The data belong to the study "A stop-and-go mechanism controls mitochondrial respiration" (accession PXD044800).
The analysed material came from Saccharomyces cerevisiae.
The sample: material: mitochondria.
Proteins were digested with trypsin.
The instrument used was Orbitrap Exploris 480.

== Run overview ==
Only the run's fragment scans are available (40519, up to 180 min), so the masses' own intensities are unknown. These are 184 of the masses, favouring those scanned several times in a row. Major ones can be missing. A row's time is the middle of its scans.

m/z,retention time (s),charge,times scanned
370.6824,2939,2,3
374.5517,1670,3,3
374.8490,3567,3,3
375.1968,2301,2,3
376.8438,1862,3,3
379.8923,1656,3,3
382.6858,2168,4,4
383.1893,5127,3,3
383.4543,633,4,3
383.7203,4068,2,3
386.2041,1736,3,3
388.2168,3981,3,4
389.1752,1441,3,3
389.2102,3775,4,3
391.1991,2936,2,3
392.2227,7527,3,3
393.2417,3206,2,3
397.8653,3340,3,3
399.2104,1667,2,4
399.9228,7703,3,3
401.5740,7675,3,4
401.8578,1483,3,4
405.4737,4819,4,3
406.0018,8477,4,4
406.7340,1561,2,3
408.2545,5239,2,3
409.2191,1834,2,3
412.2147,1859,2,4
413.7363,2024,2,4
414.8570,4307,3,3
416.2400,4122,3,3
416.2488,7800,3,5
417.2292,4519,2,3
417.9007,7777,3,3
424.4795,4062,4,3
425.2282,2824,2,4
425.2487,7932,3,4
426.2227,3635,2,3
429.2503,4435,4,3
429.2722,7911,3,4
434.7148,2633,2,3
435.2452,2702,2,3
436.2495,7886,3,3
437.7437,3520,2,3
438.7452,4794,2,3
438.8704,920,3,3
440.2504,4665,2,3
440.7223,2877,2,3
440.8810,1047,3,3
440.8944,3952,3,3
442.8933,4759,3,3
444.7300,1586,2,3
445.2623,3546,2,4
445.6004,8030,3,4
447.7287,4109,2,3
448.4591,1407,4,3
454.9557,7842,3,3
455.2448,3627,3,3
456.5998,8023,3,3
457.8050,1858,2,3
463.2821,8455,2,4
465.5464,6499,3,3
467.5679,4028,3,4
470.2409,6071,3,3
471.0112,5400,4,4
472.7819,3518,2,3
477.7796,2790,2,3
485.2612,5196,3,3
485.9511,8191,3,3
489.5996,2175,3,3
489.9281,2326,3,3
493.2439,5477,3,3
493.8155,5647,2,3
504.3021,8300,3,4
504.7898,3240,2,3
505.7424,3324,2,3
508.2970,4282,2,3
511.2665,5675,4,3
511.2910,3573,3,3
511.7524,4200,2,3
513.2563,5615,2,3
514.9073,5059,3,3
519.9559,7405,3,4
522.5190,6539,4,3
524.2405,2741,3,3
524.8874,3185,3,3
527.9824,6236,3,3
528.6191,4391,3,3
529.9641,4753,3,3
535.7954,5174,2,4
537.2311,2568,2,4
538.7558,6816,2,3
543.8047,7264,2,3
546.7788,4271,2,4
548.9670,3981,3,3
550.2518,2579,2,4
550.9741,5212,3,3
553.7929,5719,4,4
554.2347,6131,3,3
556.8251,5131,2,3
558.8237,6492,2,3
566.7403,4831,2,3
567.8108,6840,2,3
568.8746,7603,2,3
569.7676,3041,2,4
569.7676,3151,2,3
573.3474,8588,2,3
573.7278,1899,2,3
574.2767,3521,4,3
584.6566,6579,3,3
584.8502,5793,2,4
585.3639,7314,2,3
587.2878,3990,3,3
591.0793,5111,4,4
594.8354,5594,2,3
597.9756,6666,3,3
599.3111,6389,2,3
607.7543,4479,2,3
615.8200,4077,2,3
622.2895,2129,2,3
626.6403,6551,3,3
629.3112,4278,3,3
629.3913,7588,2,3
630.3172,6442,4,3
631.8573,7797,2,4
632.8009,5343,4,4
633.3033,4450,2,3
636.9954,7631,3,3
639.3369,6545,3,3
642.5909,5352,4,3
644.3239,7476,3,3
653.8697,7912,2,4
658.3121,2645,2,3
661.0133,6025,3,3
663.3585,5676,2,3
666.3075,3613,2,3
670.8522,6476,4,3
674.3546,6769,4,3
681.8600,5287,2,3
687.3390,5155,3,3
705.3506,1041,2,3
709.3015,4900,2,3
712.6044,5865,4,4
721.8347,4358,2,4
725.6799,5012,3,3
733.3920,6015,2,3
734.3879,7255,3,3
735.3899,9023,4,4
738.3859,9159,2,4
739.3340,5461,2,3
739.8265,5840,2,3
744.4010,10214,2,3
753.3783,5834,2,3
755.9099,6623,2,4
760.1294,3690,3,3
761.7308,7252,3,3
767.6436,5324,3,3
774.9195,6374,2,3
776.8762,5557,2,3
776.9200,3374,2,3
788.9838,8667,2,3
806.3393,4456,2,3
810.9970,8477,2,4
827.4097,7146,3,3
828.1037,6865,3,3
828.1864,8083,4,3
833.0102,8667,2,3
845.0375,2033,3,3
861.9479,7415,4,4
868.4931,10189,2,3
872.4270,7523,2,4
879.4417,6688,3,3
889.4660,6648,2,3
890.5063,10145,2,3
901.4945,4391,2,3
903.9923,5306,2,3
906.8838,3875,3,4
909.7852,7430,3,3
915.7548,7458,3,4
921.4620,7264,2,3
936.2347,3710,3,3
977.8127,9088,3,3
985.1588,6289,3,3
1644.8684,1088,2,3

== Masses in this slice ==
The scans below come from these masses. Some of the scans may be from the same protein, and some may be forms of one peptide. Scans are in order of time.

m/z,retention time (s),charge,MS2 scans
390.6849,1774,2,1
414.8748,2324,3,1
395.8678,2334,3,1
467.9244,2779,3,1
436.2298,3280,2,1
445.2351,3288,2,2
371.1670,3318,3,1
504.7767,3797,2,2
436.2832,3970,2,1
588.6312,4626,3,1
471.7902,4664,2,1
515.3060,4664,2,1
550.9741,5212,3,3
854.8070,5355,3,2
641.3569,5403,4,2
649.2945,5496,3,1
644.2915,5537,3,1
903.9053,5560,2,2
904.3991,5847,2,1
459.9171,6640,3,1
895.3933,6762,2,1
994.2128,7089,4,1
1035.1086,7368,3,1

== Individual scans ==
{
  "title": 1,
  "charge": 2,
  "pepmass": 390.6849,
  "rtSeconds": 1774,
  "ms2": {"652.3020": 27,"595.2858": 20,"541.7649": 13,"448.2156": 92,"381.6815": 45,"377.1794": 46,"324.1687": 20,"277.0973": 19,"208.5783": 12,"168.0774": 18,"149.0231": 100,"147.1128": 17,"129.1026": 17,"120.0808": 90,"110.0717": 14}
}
Candidates, best first:
* QGFASRD - secure
What each peak is: 120.0808 (immonium F), 168.0774 (b2-H2O), 324.1687 (b6²⁺), 377.1794 (y3), 381.6815 (prec-H2O²⁺), 448.2156 (y4), 595.2858 (y5), 652.3020 (y6)

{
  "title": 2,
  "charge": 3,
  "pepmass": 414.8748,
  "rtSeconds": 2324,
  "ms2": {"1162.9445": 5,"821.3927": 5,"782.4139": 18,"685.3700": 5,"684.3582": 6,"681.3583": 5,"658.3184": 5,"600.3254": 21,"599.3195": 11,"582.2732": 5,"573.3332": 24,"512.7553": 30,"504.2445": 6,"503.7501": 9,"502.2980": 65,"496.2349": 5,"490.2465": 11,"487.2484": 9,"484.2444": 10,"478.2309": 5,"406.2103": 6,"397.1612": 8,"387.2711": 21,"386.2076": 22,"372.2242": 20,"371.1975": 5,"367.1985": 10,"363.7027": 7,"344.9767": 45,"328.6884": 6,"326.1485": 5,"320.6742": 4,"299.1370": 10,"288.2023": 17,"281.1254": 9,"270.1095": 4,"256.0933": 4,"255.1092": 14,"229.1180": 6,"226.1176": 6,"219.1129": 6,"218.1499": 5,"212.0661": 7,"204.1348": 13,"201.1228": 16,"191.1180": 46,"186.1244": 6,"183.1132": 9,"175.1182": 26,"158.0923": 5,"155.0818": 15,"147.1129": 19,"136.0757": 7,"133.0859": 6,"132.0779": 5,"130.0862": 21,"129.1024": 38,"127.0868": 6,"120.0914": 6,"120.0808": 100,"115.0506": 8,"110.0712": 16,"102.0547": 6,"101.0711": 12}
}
Candidates, best first:
* AFGGQTK[Carbamidomethyl]EYGK - favoured
What each peak is: 101.0711 (immonium Q), 102.0547 (immonium E), 120.0808 (immonium F), 129.1024 (y1-H2O), 130.0862 (y1-NH3), 136.0757 (immonium Y), 147.1129 (y1), 186.1244 (y2-H2O), 191.1180 (a2), 204.1348 (y2), 219.1129 (b2), 367.1985 (y3), 478.2309 (y4-H2O), 484.2444 (y8²⁺), 496.2349 (y4), 503.7501 (y9-H2O²⁺), 504.2445 (y9-NH3²⁺), 512.7553 (y9²⁺), 681.3583 (y5), 782.4139 (y6)

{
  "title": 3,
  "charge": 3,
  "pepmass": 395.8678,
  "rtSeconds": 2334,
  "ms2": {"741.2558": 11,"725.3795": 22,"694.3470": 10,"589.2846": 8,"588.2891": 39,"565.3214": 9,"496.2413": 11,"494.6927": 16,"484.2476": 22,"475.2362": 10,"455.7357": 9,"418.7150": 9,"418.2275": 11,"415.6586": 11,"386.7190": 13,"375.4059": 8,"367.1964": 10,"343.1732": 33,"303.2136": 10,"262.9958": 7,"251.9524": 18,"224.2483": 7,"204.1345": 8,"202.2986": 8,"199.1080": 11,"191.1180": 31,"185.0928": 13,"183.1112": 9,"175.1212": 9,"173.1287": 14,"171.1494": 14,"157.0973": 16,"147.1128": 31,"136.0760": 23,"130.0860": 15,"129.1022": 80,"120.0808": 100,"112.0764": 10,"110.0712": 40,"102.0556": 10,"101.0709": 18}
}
Candidates, best first:
* AFGGQTKEYGK - secure
What each peak is: 101.0709 (immonium Q), 102.0556 (immonium E), 120.0808 (immonium F), 129.1022 (y1-H2O), 130.0860 (y1-NH3), 136.0760 (immonium Y), 147.1128 (y1), 191.1180 (a2), 204.1345 (y2), 367.1964 (y3), 418.7150 (y7-NH3²⁺), 455.7357 (y8²⁺), 475.2362 (y9-H2O²⁺), 484.2476 (y9²⁺), 496.2413 (y4), 725.3795 (y6)

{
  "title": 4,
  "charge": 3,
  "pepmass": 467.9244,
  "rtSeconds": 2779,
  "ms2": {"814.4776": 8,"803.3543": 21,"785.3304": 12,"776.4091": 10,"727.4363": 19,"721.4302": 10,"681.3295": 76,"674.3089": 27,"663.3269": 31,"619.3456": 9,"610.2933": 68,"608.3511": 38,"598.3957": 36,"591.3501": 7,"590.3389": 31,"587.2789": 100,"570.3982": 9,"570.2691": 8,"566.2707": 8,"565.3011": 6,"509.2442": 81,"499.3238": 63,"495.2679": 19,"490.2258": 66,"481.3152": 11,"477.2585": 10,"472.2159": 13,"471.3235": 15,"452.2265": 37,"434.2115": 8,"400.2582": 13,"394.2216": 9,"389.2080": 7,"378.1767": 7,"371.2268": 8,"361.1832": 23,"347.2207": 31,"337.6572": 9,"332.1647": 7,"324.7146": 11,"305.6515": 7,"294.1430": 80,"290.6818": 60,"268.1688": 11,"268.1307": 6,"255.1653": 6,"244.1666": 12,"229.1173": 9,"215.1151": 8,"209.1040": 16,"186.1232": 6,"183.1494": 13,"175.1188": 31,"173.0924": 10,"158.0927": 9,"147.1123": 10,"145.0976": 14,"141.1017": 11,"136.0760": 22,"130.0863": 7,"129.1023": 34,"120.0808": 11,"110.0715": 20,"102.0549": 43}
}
Candidates, best first:
* AHK[Carbamidomethyl]TIIATGGYGR - favoured
* [Carbamidomethyl]-AHKTIIATGGYGR - outside chance
These differ only in where the modification sits.
What each peak is, assuming the first: 110.0715 (immonium H), 136.0760 (immonium Y), 158.0927 (y1-NH3), 175.1188 (y1), 209.1040 (b2), 215.1151 (y2-NH3), 305.6515 (y6²⁺), 332.1647 (y7-H2O²⁺), 378.1767 (y3-NH3), 394.2216 (b3), 400.2582 (int K[Carbamidomethyl]TI), 434.2115 (y4-H2O), 452.2265 (y4), 477.2585 (b4-H2O), 495.2679 (b4), 509.2442 (y5), 590.3389 (b5-H2O), 608.3511 (b5), 610.2933 (y6), 663.3269 (y7-H2O), 681.3295 (y7), 721.4302 (b6), 776.4091 (y8-H2O)

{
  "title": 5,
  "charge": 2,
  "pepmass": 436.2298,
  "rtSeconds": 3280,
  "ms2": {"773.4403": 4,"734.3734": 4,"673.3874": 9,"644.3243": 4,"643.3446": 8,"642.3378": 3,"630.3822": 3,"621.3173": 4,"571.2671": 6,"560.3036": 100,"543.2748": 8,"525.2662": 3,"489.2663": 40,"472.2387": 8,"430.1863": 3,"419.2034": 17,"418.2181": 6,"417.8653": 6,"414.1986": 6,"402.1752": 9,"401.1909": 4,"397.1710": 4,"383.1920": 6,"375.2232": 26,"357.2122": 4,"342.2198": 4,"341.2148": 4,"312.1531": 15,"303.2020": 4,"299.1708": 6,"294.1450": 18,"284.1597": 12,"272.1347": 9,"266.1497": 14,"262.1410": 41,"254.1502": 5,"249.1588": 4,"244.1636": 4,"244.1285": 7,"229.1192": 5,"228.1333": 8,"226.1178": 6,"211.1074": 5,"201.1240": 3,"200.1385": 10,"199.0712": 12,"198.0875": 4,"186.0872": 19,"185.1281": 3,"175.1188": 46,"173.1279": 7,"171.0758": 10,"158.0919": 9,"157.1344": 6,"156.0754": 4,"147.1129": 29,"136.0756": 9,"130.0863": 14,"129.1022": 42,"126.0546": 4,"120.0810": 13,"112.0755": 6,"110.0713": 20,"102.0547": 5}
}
Candidates, best first:
* [Glu->pyro-Glu]-ESIANLDK - favoured
What each peak is: 102.0547 (immonium E), 129.1022 (y1-H2O), 130.0863 (y1-NH3), 147.1129 (y1), 157.1344 (int IA-CO), 158.0919 (int AN-CO), 171.0758 (a2), 173.1279 (int SI-CO), 185.1281 (int IA), 186.0872 (int AN), 199.0712 (b2), 200.1385 (int NL-CO), 201.1240 (int SI), 228.1333 (int NL), 229.1192 (int LD), 244.1285 (y2-H2O), 262.1410 (y2), 284.1597 (a3), 294.1450 (b3-H2O), 299.1708 (int IAN), 312.1531 (b3), 357.2122 (y3-H2O), 375.2232 (y3), 383.1920 (b4), 414.1986 (int ANLD), 472.2387 (y4-NH3), 489.2663 (y4), 543.2748 (y5-NH3), 560.3036 (y5), 673.3874 (y6)

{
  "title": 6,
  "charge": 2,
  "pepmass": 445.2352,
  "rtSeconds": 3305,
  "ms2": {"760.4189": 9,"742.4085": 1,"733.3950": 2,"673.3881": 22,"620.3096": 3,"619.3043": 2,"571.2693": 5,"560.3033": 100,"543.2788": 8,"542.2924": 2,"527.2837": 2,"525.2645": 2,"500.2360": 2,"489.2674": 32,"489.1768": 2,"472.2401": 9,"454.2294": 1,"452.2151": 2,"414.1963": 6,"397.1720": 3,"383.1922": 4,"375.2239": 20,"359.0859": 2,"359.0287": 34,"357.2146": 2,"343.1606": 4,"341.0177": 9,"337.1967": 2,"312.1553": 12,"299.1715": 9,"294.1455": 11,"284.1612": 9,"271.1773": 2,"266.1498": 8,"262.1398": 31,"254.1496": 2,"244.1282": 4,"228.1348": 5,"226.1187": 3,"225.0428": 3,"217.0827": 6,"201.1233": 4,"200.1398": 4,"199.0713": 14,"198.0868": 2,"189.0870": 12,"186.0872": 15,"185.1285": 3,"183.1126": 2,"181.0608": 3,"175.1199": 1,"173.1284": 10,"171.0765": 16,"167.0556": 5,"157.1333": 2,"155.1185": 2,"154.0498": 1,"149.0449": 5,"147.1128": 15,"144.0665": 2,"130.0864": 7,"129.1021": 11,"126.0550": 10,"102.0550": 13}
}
Candidates, best first:
* ESIANLDK - secure
What each peak is: 102.0550 (a1), 129.1021 (y1-H2O), 130.0864 (y1-NH3), 147.1128 (y1), 157.1333 (int IA-CO), 173.1284 (int SI-CO), 183.1126 (int SI-H2O), 185.1285 (int IA), 186.0872 (int AN), 189.0870 (a2), 199.0713 (b2-H2O), 200.1398 (int NL-CO), 201.1233 (int SI), 217.0827 (b2), 228.1348 (int NL), 244.1282 (y2-H2O), 262.1398 (y2), 299.1715 (int IAN), 312.1553 (b3-H2O), 337.1967 (y6²⁺), 343.1606 (int NLD), 357.2146 (y3-H2O), 375.2239 (y3), 383.1922 (b4-H2O), 414.1963 (int ANLD), 472.2401 (y4-NH3), 489.2674 (y4), 542.2924 (y5-H2O), 543.2788 (y5-NH3), 560.3033 (y5), 673.3881 (y6), 742.4085 (y7-H2O), 760.4189 (y7)

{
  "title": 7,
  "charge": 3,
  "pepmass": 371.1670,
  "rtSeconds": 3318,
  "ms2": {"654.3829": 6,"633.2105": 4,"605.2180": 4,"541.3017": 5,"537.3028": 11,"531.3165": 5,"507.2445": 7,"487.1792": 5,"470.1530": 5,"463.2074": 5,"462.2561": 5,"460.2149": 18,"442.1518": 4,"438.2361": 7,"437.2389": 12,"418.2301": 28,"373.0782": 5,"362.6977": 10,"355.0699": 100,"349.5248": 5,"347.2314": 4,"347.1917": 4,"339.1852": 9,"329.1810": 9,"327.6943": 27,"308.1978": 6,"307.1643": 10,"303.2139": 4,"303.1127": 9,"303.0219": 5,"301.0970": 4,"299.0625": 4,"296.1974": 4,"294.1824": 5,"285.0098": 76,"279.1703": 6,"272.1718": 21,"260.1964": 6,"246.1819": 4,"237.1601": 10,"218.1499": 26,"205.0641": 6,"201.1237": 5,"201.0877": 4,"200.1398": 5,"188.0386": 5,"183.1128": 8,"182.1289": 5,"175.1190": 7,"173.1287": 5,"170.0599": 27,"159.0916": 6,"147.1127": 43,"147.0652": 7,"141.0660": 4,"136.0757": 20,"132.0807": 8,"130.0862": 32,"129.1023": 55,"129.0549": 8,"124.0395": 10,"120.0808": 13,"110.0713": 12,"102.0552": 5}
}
Candidates, best first:
* WHM[Dioxidation]YDTVK - probable
What each peak is: 110.0713 (immonium H), 129.1023 (y1-H2O), 130.0862 (y1-NH3), 136.0757 (immonium Y), 147.1127 (y1), 159.0916 (immonium W), 246.1819 (y2), 347.2314 (y3), 462.2561 (y4), 463.2074 (y7²⁺), 487.1792 (b3)

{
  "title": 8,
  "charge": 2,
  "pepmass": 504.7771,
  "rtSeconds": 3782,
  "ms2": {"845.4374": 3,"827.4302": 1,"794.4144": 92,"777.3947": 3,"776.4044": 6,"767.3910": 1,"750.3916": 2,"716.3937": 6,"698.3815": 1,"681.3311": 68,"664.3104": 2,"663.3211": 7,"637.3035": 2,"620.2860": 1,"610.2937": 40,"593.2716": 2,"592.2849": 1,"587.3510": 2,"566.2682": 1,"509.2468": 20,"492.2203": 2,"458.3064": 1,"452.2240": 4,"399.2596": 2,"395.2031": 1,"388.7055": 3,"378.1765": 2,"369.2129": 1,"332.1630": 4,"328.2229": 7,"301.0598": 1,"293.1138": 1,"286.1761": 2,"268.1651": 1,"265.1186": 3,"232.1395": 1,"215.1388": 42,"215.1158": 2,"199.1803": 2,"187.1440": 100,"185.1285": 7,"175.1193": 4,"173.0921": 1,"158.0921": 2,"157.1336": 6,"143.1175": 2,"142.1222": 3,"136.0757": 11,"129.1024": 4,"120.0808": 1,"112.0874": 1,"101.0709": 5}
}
Candidates, best first:
* TIIATGGYGR - secure
What each peak is: 112.0874 (immonium R-NH3), 136.0757 (immonium Y), 157.1336 (int IA-CO), 158.0921 (y1-NH3), 173.0921 (int AT), 175.1193 (y1), 185.1285 (int IA), 187.1440 (a2), 215.1158 (y2-NH3), 215.1388 (b2), 232.1395 (y2), 268.1651 (int IAT-H2O), 286.1761 (int IAT), 328.2229 (b3), 332.1630 (y7-H2O²⁺), 378.1765 (y3-NH3), 388.7055 (y8-H2O²⁺), 395.2031 (y3), 399.2596 (b4), 452.2240 (y4), 492.2203 (y5-NH3), 509.2468 (y5), 592.2849 (y6-H2O), 593.2716 (y6-NH3), 610.2937 (y6), 663.3211 (y7-H2O), 664.3104 (y7-NH3), 681.3311 (y7), 776.4044 (y8-H2O), 777.3947 (y8-NH3), 794.4144 (y8)

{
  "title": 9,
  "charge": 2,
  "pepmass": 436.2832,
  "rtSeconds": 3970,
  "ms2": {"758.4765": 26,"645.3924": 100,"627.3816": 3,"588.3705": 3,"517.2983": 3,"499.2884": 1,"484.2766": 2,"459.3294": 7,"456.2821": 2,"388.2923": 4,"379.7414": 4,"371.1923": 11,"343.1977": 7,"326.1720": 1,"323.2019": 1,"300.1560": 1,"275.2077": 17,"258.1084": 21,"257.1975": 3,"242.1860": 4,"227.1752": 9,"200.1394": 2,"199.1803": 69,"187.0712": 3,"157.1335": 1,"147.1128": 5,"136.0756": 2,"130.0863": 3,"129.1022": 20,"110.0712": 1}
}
Candidates, best first:
* LLGLQSLK - favoured
* LLKLEQK - outside chance
More than one sequence is compatible with the scan.
What each peak is, assuming the first: 129.1022 (y1-H2O), 130.0863 (y1-NH3), 147.1128 (y1), 199.1803 (a2), 227.1752 (b2), 242.1860 (y2-H2O), 323.2019 (y6²⁺), 379.7414 (y7²⁺), 588.3705 (y5), 627.3816 (y6-H2O), 645.3924 (y6), 758.4765 (y7)

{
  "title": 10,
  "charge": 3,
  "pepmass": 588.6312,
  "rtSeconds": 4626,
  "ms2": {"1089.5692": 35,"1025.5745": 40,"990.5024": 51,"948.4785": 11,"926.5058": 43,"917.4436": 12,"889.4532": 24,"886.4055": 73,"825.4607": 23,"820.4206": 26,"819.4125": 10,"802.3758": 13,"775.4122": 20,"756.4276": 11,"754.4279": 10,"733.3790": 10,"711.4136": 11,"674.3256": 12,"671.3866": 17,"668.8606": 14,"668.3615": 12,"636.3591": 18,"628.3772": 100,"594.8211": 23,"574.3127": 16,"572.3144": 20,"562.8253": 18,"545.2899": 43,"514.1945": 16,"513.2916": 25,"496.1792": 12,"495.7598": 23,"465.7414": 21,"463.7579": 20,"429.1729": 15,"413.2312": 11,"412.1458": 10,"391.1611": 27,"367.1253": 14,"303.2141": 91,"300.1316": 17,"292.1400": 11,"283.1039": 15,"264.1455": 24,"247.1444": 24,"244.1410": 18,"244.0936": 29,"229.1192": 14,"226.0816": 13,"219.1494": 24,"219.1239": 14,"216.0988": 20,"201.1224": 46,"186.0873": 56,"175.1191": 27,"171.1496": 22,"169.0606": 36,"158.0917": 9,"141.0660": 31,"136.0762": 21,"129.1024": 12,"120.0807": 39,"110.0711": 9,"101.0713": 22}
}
Candidates, best first:
* ANNEFVVTNM[Oxidation]PLDKR - secure
What each peak is: 120.0807 (immonium F), 158.0917 (a2), 169.0606 (b2-NH3), 175.1191 (y1), 186.0873 (b2), 201.1224 (int VT), 216.0988 (int TN), 219.1494 (int FV-CO), 226.0816 (int NE-H2O), 229.1192 (int LD), 244.0936 (int NE), 247.1444 (int FV), 283.1039 (b3-NH3), 300.1316 (b3), 303.2141 (y2), 391.1611 (int NEF), 412.1458 (b4-NH3), 429.1729 (b4), 463.7579 (y8-CH4SO²⁺), 495.7598 (y8²⁺), 513.2916 (y9-CH4SO²⁺), 545.2899 (y9²⁺), 562.8253 (y10-CH4SO²⁺), 594.8211 (y10²⁺), 628.3772 (y5), 636.3591 (y11-CH4SO²⁺), 668.3615 (y11²⁺), 668.8606 (y11²⁺+i), 711.4136 (y6-CH4SO), 775.4122 (y6), 825.4607 (y7-CH4SO), 889.4532 (y7), 926.5058 (y8-CH4SO), 990.5024 (y8), 1025.5745 (y9-CH4SO), 1089.5692 (y9)

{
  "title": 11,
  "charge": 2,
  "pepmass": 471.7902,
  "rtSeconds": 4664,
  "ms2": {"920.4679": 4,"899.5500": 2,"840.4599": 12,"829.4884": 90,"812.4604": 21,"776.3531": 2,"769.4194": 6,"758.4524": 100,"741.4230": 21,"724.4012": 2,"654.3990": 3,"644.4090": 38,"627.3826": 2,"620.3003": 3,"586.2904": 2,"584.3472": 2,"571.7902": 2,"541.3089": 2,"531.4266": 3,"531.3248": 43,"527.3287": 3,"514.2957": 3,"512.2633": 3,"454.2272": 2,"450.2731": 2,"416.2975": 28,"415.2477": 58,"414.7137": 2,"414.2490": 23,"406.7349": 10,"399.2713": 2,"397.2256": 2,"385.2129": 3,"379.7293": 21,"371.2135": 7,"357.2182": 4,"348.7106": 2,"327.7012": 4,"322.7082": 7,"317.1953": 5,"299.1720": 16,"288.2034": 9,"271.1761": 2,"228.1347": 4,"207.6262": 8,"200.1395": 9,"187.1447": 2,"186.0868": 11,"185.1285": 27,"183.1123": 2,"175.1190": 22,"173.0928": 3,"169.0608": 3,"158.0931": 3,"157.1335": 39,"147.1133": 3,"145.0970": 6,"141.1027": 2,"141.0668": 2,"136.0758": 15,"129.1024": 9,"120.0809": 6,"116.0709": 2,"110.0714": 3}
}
Candidates, best first:
* IANLDKLR - secure
What each peak is: 157.1335 (a2), 158.0931 (y1-NH3), 175.1190 (y1), 185.1285 (b2), 186.0868 (int AN), 200.1395 (int NL-CO), 228.1347 (int NL), 271.1761 (a3), 288.2034 (y2), 299.1720 (b3), 322.7082 (y5²⁺), 371.2135 (y6-NH3²⁺), 379.7293 (y6²⁺), 399.2713 (y3-NH3), 406.7349 (y7-NH3²⁺), 415.2477 (y7²⁺), 416.2975 (y3), 514.2957 (y4-NH3), 531.3248 (y4), 627.3826 (y5-NH3), 644.4090 (y5), 741.4230 (y6-NH3), 758.4524 (y6), 812.4604 (y7-NH3), 829.4884 (y7)

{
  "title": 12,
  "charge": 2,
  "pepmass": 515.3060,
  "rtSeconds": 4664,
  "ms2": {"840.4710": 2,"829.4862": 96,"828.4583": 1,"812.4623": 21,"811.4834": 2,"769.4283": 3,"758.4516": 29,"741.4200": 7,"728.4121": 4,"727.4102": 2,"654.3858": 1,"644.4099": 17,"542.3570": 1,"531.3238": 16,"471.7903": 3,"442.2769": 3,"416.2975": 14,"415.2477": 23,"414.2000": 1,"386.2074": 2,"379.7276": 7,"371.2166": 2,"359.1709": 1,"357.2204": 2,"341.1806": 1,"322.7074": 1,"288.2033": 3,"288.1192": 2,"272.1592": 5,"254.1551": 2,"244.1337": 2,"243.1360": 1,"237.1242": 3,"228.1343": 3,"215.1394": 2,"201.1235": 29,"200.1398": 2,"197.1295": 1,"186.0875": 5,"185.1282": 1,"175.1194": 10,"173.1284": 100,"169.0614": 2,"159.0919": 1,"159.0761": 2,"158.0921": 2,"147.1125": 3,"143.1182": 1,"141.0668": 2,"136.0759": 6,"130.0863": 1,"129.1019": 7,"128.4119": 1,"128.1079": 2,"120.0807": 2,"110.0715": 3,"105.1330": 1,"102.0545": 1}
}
Compared with scan 11, this peptide measures about 87.03 Da heavier. Recurring here: that scan's y3, y4, y5, y5²⁺, y6, y6²⁺, y7 and y7²⁺. Moved by the same mass: scan 11's b2 to 272.1592 (b3 here), b3 to 386.2074 (b4 here).
Candidates, best first:
* SIANLDKLR - secure
What each peak is: 158.0921 (y1-NH3), 173.1284 (a2), 175.1194 (y1), 185.1282 (int IA), 186.0875 (int AN), 200.1398 (int NL-CO), 201.1235 (b2), 228.1343 (int NL), 272.1592 (b3), 288.2033 (y2), 322.7074 (y5²⁺), 371.2166 (y6-NH3²⁺), 379.7276 (y6²⁺), 386.2074 (b4), 414.2000 (int ANLD), 415.2477 (y7²⁺), 416.2975 (y3), 471.7903 (y8²⁺), 531.3238 (y4), 644.4099 (y5), 741.4200 (y6-NH3), 758.4516 (y6), 811.4834 (y7-H2O), 812.4623 (y7-NH3), 829.4862 (y7)

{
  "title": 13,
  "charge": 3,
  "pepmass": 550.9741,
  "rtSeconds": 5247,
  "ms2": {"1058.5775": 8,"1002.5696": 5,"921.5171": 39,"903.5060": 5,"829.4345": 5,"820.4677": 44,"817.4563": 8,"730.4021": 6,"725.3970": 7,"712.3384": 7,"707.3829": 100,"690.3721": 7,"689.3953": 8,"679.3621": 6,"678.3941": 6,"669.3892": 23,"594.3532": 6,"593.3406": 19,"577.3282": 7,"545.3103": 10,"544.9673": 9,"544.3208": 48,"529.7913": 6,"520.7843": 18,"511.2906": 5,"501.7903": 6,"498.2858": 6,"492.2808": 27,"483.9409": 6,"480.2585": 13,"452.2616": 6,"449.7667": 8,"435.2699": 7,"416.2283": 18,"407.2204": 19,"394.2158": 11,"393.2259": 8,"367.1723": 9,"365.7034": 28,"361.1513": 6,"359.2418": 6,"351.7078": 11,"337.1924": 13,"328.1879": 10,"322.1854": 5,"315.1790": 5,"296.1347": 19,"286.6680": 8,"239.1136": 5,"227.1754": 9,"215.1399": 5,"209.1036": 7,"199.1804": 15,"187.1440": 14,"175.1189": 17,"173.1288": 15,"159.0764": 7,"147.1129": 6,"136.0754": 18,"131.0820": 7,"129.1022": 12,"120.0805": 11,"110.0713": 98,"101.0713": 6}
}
Candidates, best first:
* TGHALLHTLYGQALR - secure
What each peak is: 101.0713 (immonium Q), 110.0713 (immonium H), 131.0820 (a2), 136.0754 (immonium Y), 159.0764 (b2), 175.1189 (y1), 187.1440 (int TL-CO), 199.1804 (int LL-CO), 209.1036 (int HA), 215.1399 (int TL), 227.1754 (int LL), 239.1136 (int HT), 296.1347 (b3), 322.1854 (int HAL), 359.2418 (y3), 365.7034 (b7²⁺), 367.1723 (b4), 407.2204 (b8-H2O²⁺), 416.2283 (b8²⁺), 435.2699 (int HALL), 452.2616 (y8-H2O²⁺), 480.2585 (b5), 498.2858 (y13³⁺), 520.7843 (y9-H2O²⁺), 529.7913 (y9²⁺), 544.3208 (y5), 544.9673 (prec-H2O³⁺), 577.3282 (y10-H2O²⁺), 593.3406 (b6), 669.3892 (y12-H2O²⁺), 678.3941 (y12²⁺), 707.3829 (y6), 730.4021 (b7), 820.4677 (y7), 903.5060 (y8-H2O), 921.5171 (y8), 1058.5775 (y9)

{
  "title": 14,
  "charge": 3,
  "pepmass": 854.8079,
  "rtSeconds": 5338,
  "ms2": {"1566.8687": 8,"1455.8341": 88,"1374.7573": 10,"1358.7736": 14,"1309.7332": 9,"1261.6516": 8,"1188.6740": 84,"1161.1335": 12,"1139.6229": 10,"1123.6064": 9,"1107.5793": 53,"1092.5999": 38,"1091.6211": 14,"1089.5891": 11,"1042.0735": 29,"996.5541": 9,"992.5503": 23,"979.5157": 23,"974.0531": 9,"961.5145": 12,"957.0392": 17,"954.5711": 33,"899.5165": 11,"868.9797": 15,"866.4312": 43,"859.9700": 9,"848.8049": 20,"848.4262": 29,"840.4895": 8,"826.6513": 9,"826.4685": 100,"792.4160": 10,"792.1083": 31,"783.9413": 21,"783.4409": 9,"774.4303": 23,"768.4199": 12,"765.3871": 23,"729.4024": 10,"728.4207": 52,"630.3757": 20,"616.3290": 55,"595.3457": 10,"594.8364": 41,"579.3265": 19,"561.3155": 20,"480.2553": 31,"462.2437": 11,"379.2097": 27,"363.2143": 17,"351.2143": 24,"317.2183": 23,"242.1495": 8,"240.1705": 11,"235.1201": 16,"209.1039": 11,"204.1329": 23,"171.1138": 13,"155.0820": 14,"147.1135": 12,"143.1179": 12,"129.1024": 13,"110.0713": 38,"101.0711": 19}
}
Candidates, best first:
* AVAHTVADTLQPGLPHKPLPSDLGK - secure
What each peak is: 101.0711 (immonium Q), 110.0713 (immonium H), 129.1024 (y1-H2O), 143.1179 (a2), 147.1135 (y1), 155.0820 (int PG), 171.1138 (b2), 204.1329 (y2), 209.1039 (int AH), 235.1201 (int PH), 242.1495 (b3), 317.2183 (y3), 351.2143 (a4), 363.2143 (int PHK), 379.2097 (b4), 462.2437 (b5-H2O), 480.2553 (b5), 561.3155 (b6-H2O), 579.3265 (b6), 594.8364 (y11²⁺), 616.3290 (y6), 630.3757 (int PGLPHK), 728.4207 (y14²⁺), 729.4024 (y7), 765.3871 (b8), 774.4303 (y22³⁺), 783.4409 (y15-H2O²⁺), 783.9413 (y15-NH3²⁺), 826.4685 (y8), 840.4895 (y16-NH3²⁺), 848.4262 (b9-H2O), 848.8049 (prec-H2O³⁺), 859.9700 (b17-H2O²⁺), 866.4312 (b9), 868.9797 (b17²⁺), 899.5165 (y17²⁺), 954.5711 (y9), 957.0392 (y18²⁺), 961.5145 (b10-H2O), 974.0531 (b19²⁺), 979.5157 (b10), 992.5503 (y19²⁺), 1042.0735 (y20²⁺), 1089.5891 (b11-H2O), 1091.6211 (y10), 1092.5999 (y21²⁺), 1107.5793 (b11), 1123.6064 (b22²⁺), 1161.1335 (y22²⁺), 1188.6740 (y11), 1261.6516 (b13), 1358.7736 (y13), 1374.7573 (b14), 1455.8341 (y14), 1566.8687 (y15-NH3)

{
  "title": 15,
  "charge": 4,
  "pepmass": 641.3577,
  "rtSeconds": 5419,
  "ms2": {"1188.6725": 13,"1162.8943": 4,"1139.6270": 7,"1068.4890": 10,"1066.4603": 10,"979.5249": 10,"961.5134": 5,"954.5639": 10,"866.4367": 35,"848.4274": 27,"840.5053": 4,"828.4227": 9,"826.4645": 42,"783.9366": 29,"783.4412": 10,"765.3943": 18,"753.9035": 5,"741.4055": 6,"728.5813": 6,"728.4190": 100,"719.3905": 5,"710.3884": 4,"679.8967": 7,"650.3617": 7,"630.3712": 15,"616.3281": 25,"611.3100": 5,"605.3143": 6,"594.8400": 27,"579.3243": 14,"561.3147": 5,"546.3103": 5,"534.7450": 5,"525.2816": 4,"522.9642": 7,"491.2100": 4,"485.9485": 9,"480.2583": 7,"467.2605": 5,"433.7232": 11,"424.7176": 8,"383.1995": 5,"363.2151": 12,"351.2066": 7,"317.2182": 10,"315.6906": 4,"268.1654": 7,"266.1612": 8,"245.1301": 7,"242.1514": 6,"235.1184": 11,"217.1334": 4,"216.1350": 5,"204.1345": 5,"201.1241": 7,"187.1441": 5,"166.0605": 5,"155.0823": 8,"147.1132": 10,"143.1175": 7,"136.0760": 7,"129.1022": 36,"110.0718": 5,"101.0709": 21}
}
The same neutral mass as scan 14, in a different charge state. Shared peaks include scan 14's y2, y3, y6, y8, y9, y11, y11²⁺ and y14²⁺.
Candidates, best first:
* AVAHTVADTLQPGLPHKPLPSDLGK - secure
What each peak is: 101.0709 (immonium Q), 110.0718 (immonium H), 129.1022 (y1-H2O), 143.1175 (a2), 147.1132 (y1), 155.0823 (int PG), 201.1241 (int TV), 204.1345 (y2), 235.1184 (int PH), 242.1514 (b3), 266.1612 (int HK), 268.1654 (int PGL), 317.2182 (y3), 363.2151 (int PHK), 383.1995 (b8²⁺), 424.7176 (b9-H2O²⁺), 433.7232 (b9²⁺), 480.2583 (b5), 485.9485 (y14³⁺), 546.3103 (y10²⁺), 561.3147 (b6-H2O), 579.3243 (b6), 594.8400 (y11²⁺), 616.3281 (y6), 630.3712 (int PGLPHK), 650.3617 (b7), 679.8967 (y13²⁺), 728.4190 (y14²⁺), 765.3943 (b8), 783.4412 (y15-H2O²⁺), 783.9366 (y15-NH3²⁺), 826.4645 (y8), 848.4274 (b9-H2O), 866.4367 (b9), 954.5639 (y9), 961.5134 (b10-H2O), 979.5249 (b10), 1188.6725 (y11)

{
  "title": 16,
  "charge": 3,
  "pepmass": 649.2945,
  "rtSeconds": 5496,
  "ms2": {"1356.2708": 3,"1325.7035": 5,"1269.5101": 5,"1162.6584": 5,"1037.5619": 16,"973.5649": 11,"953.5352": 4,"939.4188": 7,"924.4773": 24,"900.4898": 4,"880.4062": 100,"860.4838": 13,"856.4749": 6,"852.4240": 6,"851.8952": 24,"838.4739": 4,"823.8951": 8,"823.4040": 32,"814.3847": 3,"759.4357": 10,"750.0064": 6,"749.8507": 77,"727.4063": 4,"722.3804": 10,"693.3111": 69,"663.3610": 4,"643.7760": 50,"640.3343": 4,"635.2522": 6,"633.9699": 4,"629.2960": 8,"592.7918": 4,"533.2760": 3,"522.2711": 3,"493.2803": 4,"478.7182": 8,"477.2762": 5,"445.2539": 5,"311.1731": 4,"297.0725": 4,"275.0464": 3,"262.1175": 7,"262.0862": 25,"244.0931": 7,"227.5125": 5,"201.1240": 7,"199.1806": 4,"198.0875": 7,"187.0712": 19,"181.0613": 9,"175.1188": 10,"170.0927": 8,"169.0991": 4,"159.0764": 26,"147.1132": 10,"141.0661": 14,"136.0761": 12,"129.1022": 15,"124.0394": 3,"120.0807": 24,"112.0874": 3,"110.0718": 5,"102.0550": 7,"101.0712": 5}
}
Candidates, best first:
* GEGGFLVNSEGERFM[Dioxidation]ER - outside chance
What each peak is: 102.0550 (immonium E), 112.0874 (immonium R-NH3), 120.0807 (immonium F), 159.0764 (a2), 175.1188 (y1), 187.0712 (b2), 244.0931 (b3), 262.1175 (int GGF), 478.7182 (y7²⁺), 643.7760 (y10²⁺), 693.3111 (y11²⁺), 749.8507 (y12²⁺), 814.3847 (y13-H2O²⁺), 851.8952 (y14²⁺), 880.4062 (y15²⁺), 1269.5101 (y10-NH3)

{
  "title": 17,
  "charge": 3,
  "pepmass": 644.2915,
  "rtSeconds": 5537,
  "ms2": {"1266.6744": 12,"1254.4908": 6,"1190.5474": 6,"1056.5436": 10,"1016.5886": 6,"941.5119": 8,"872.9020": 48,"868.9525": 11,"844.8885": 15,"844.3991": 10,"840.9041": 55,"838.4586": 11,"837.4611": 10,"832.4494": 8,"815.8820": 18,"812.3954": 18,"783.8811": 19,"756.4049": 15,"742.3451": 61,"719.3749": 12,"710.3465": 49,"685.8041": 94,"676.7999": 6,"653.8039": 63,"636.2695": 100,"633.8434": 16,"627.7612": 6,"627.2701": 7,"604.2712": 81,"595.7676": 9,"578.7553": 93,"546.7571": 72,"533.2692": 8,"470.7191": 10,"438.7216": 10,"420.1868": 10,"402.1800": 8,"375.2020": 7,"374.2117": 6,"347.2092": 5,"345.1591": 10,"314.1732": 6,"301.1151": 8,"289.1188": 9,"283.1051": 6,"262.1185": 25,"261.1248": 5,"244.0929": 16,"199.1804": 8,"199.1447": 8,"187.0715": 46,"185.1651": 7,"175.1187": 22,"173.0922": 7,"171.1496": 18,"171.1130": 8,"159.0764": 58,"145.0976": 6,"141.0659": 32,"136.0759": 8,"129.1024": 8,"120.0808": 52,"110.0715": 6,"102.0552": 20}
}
Candidates, best first:
* GEGGFLVN[Deamidated]SEGERFM[Oxidation]ER - secure
What each peak is: 102.0552 (immonium E), 120.0808 (immonium F), 159.0764 (a2), 175.1187 (y1), 187.0715 (b2), 244.0929 (b3), 262.1185 (int GGF), 283.1051 (b4-H2O), 301.1151 (b4), 375.2020 (int GGFL), 438.7216 (y7-CH4SO²⁺), 470.7191 (y7²⁺), 546.7571 (y9-CH4SO²⁺), 578.7553 (y9²⁺), 604.2712 (y10-CH4SO²⁺), 627.2701 (y10-H2O²⁺), 627.7612 (y10-NH3²⁺), 636.2695 (y10²⁺), 653.8039 (y11-CH4SO²⁺), 676.7999 (y11-H2O²⁺), 685.8041 (y11²⁺), 710.3465 (y12-CH4SO²⁺), 742.3451 (y12²⁺), 783.8811 (y13-CH4SO²⁺), 812.3954 (y14-CH4SO²⁺), 815.8820 (y13²⁺), 840.9041 (y15-CH4SO²⁺), 844.3991 (y14²⁺), 872.9020 (y15²⁺)

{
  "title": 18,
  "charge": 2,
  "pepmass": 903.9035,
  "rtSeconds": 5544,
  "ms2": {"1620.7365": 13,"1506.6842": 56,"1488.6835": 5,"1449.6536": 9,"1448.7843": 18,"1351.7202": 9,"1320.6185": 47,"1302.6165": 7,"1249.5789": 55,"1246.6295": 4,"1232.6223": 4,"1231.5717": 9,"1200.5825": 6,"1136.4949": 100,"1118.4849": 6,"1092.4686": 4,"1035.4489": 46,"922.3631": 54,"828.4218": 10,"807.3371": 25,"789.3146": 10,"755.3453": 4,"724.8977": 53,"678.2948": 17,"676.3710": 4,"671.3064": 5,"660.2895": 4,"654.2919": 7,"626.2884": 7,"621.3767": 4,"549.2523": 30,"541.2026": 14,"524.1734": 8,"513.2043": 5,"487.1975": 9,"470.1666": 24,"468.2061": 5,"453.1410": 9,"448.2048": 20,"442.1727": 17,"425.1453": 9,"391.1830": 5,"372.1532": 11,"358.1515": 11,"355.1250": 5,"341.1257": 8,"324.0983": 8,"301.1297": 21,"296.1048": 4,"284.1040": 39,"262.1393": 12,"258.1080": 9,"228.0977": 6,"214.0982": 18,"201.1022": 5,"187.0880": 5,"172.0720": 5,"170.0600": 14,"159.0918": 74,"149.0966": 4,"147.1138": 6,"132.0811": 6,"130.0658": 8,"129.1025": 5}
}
Candidates, best first:
* WNGEALTIDEETGEDK - secure
What each peak is: 129.1025 (y1-H2O), 147.1138 (y1), 159.0918 (immonium W), 172.0720 (int NG), 258.1080 (int GEA), 262.1393 (y2), 284.1040 (b2-NH3), 301.1297 (b2), 341.1257 (b3-NH3), 358.1515 (b3), 372.1532 (int NGEA), 391.1830 (y3), 448.2048 (y4), 470.1666 (b4-NH3), 487.1975 (b4), 541.2026 (b5-NH3), 549.2523 (y5), 654.2919 (b6-NH3), 660.2895 (y6-H2O), 678.2948 (y6), 807.3371 (y7), 922.3631 (y8), 1035.4489 (y9), 1118.4849 (y10-H2O), 1136.4949 (y10), 1231.5717 (y11-H2O), 1249.5789 (y11), 1302.6165 (y12-H2O), 1320.6185 (y12), 1449.6536 (y13), 1488.6835 (y14-H2O), 1506.6842 (y14), 1620.7365 (y15)

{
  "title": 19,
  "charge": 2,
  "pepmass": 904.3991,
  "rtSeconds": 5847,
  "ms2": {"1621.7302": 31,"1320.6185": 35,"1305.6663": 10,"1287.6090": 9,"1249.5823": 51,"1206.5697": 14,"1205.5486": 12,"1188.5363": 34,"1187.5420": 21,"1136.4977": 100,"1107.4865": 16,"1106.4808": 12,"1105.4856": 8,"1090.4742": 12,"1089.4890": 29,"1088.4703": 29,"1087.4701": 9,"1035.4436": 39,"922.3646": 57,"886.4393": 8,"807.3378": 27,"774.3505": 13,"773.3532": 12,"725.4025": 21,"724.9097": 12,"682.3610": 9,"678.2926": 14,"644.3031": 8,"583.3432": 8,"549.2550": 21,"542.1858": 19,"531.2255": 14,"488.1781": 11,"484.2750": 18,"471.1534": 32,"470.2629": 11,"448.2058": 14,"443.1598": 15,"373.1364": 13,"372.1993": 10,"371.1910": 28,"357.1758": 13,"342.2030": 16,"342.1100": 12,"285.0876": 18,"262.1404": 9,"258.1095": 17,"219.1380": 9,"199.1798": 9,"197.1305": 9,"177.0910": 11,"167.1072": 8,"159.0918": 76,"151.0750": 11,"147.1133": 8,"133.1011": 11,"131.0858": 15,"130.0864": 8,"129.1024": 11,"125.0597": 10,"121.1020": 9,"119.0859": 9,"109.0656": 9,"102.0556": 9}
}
Relative to scan 18, the neutral mass is about 0.99 Da heavier. The peaks in common include that scan's y5, y6, y7, y8, y9, y10, y11 and y12. Moved by the same mass: scan 18's b4 to 488.1781.
Candidates, best first:
* WN[Deamidated]GEALTIDEETGEDK - secure
What each peak is: 102.0556 (immonium E), 129.1024 (y1-H2O), 130.0864 (y1-NH3), 147.1133 (y1), 159.0918 (immonium W), 258.1095 (int GEA), 262.1404 (y2), 285.0876 (b2-NH3), 342.1100 (b3-NH3), 371.1910 (int GEAL), 373.1364 (int N[Deamidated]GEA), 448.2058 (y4), 471.1534 (b4-NH3), 488.1781 (b4), 542.1858 (b5-NH3), 549.2550 (y5), 678.2926 (y6), 773.3532 (b7), 807.3378 (y7), 886.4393 (b8), 922.3646 (y8), 1035.4436 (y9), 1136.4977 (y10), 1249.5823 (y11), 1320.6185 (y12)

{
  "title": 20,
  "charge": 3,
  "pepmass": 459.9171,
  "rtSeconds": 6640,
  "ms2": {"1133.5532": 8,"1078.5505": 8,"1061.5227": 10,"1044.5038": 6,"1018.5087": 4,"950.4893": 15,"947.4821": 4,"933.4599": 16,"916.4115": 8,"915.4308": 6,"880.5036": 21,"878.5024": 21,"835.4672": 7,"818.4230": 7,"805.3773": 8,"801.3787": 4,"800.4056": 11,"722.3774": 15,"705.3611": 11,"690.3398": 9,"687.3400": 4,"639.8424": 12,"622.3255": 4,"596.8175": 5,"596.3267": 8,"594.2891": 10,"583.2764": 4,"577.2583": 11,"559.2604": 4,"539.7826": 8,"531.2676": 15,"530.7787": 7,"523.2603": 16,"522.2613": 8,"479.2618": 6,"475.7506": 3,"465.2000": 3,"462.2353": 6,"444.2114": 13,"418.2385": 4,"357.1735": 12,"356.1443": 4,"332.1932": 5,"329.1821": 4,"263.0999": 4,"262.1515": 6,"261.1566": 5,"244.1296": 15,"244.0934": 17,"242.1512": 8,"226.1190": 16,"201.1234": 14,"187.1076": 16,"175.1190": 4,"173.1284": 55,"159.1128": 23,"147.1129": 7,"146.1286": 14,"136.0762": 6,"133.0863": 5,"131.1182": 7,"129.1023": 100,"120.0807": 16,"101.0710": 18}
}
Candidates, best first:
* KLDADIFSVDVR - outside chance
What each peak is: 120.0807 (immonium F), 175.1190 (y1), 418.2385 (y7²⁺), 475.7506 (y8²⁺), 705.3611 (y6-NH3), 722.3774 (y6), 835.4672 (y7), 933.4599 (y8-NH3), 950.4893 (y8)

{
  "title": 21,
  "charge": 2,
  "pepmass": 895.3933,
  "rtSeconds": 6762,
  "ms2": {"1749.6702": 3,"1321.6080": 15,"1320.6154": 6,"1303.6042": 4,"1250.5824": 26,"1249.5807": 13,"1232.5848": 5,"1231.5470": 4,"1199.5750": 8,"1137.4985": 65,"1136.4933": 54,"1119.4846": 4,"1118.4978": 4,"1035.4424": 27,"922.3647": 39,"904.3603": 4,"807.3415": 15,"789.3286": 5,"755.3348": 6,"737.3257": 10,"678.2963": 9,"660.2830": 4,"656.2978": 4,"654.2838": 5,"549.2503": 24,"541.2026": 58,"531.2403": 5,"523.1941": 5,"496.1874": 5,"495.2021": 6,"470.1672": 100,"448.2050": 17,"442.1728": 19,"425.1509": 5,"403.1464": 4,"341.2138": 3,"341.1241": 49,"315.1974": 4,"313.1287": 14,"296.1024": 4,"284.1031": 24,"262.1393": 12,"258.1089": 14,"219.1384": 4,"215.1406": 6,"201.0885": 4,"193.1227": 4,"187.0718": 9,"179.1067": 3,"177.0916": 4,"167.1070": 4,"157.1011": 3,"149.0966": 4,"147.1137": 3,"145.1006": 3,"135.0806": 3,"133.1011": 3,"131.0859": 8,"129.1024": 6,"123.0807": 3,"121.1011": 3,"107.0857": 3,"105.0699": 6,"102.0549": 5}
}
Compared with scan 18, the neutral mass is about 17.02 Da lighter. Recurring here: that scan's y5, y6, y7, y8, y9, y10, y11 and y12. Shifted by that mass: scan 18's b2 to 284.1031, b3 to 341.1241, b4 to 470.1672.
Candidates, best first:
* WN[Ammonia-loss]GEALTIDEETGEDK - favoured
What each peak is: 102.0549 (immonium E), 129.1024 (y1-H2O), 147.1137 (y1), 187.0718 (int GE), 201.0885 (int EA), 215.1406 (int LT), 258.1089 (int GEA), 262.1393 (y2), 284.1031 (b2), 313.1287 (a3), 341.1241 (b3), 403.1464 (int TGED), 442.1728 (a4), 448.2050 (y4), 470.1672 (b4), 523.1941 (b5-H2O), 531.2403 (y5-H2O), 541.2026 (b5), 549.2503 (y5), 654.2838 (b6), 660.2830 (y6-H2O), 678.2963 (y6), 737.3257 (b7-H2O), 755.3348 (b7), 789.3286 (y7-H2O), 807.3415 (y7), 904.3603 (y8-H2O), 922.3647 (y8), 1035.4424 (y9), 1118.4978 (y10-H2O), 1136.4933 (y10), 1137.4985 (y10+i), 1249.5807 (y11), 1303.6042 (y12-NH3), 1320.6154 (y12)

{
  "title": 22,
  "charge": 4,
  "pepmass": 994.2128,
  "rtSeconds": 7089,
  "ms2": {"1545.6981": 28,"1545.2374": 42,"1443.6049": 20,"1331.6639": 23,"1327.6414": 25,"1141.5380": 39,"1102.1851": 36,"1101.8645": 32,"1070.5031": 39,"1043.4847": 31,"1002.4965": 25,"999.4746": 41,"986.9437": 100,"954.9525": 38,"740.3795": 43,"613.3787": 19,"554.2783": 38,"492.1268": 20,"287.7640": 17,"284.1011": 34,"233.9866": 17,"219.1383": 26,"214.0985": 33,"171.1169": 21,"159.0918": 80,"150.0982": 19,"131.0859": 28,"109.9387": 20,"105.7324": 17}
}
Candidates, best first:
* WNGEALTIDEETGEDKVIPGLM[Oxidation]AC[Carbamidomethyl]GEAAC[Carbamidomethyl]VSVHGANR selected as M+1 - favoured
* WNGEALTIDEETGEDKVIP[Oxidation]GLMAC[Carbamidomethyl]GEAAC[Carbamidomethyl]VSVHGANR selected as M+1 - outside chance
These differ only in where the modification sits.
What each peak is, assuming the first: 159.0918 (immonium W), 284.1011 (b2-NH3), 554.2783 (y5), 740.3795 (y7), 986.9437 (y19²⁺), 999.4746 (y9), 1043.4847 (y20²⁺), 1070.5031 (y10), 1141.5380 (y11), 1327.6414 (y13), 1545.6981 (b14)

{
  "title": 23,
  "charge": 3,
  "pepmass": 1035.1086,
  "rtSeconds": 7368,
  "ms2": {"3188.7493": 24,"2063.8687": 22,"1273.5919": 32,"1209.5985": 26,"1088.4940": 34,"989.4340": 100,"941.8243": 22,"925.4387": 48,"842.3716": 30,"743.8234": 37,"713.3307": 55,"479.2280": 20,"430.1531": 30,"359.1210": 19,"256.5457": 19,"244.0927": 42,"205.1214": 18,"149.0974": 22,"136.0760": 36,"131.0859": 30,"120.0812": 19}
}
Candidates, best first:
* NEDAC[Carbamidomethyl]SFTLYGDGASNQGQVFESFNM[Oxidation]AK - probable
What each peak is: 120.0812 (immonium F), 136.0760 (immonium Y), 244.0927 (b2), 359.1210 (b3), 430.1531 (b4), 479.2280 (y4), 713.3307 (y6), 842.3716 (y7), 925.4387 (y8-CH4SO), 989.4340 (y8), 1088.4940 (y9), 1273.5919 (y11)

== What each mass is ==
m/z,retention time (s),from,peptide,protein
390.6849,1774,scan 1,QGFASRD,PDA1
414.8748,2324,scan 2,AFGGQTK[Carbamidomethyl]EYGK (uncertain),"SDH1, if the peptide is right"
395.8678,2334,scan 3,AFGGQTKEYGK,SDH1
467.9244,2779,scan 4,AHK[Carbamidomethyl]TIIATGGYGR (uncertain),"SDH1, if the peptide is right"
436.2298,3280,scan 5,[Glu->pyro-Glu]-ESIANLDK (uncertain),"SDH1 (or a close relative), if the peptide is right"
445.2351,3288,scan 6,ESIANLDK,SDH1 (or a close relative)
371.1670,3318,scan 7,WHM[Dioxidation]YDTVK,SDH1
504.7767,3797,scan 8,TIIATGGYGR,SDH1
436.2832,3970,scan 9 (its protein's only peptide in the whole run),LLGLQSLK (uncertain),"ANT1, if the peptide is right (rests on one peptide)"
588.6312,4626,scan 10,ANNEFVVTNM[Oxidation]PLDKR,YBL059W
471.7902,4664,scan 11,IANLDKLR,SDH1
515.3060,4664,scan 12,SIANLDKLR,SDH1
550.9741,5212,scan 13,TGHALLHTLYGQALR,SDH1
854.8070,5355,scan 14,AVAHTVADTLQPGLPHKPLPSDLGK,SDH1
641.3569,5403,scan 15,AVAHTVADTLQPGLPHKPLPSDLGK,SDH1
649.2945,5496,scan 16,GEGGFLVNSEGERFM[Dioxidation]ER (only a guess),"SDH1, if the peptide is right"
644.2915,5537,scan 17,GEGGFLVN[Deamidated]SEGERFM[Oxidation]ER,SDH1
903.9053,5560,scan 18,WNGEALTIDEETGEDK,SDH1
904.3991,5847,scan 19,WN[Deamidated]GEALTIDEETGEDK,SDH1
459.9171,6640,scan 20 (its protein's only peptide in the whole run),KLDADIFSVDVR (only a guess),"EAT1, if the peptide is right (rests on one peptide)"
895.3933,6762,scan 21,WN[Ammonia-loss]GEALTIDEETGEDK (uncertain),"SDH1, if the peptide is right"
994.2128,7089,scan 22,WNGEALTIDEETGEDKVIPGLM[Oxidation]AC[Carbamidomethyl]GEAAC[Carbamidomethyl]VSVHGANR selected as M+1 (site uncertain),SDH1
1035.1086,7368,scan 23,NEDAC[Carbamidomethyl]SFTLYGDGASNQGQVFESFNM[Oxidation]AK,PDA1

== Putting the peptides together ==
- Scans 1 and 23: 2 peptides of Pyruvate dehydrogenase E1 component subunit alpha, mitochondrial (PDA1, P16387). These scans cover residues 205-232 and 414-420 of its 420 residues.
- Scans 3, 6, 7, 8, 11, 12, 13, 14, 15, 17, 18, 19 and 22: 11 peptides of Succinate dehydrogenase [ubiquinone] flavoprotein subunit, mitochondrial (SDH1, Q00711). These scans cover residues 112-119, 163-173, 187-201, 243-252, 304-320, 408-444 and 459-493 of its 640 residues. 1 of the peptides could also come from a close relative. Scans 2, 4, 5, 16 and 21 may belong here too.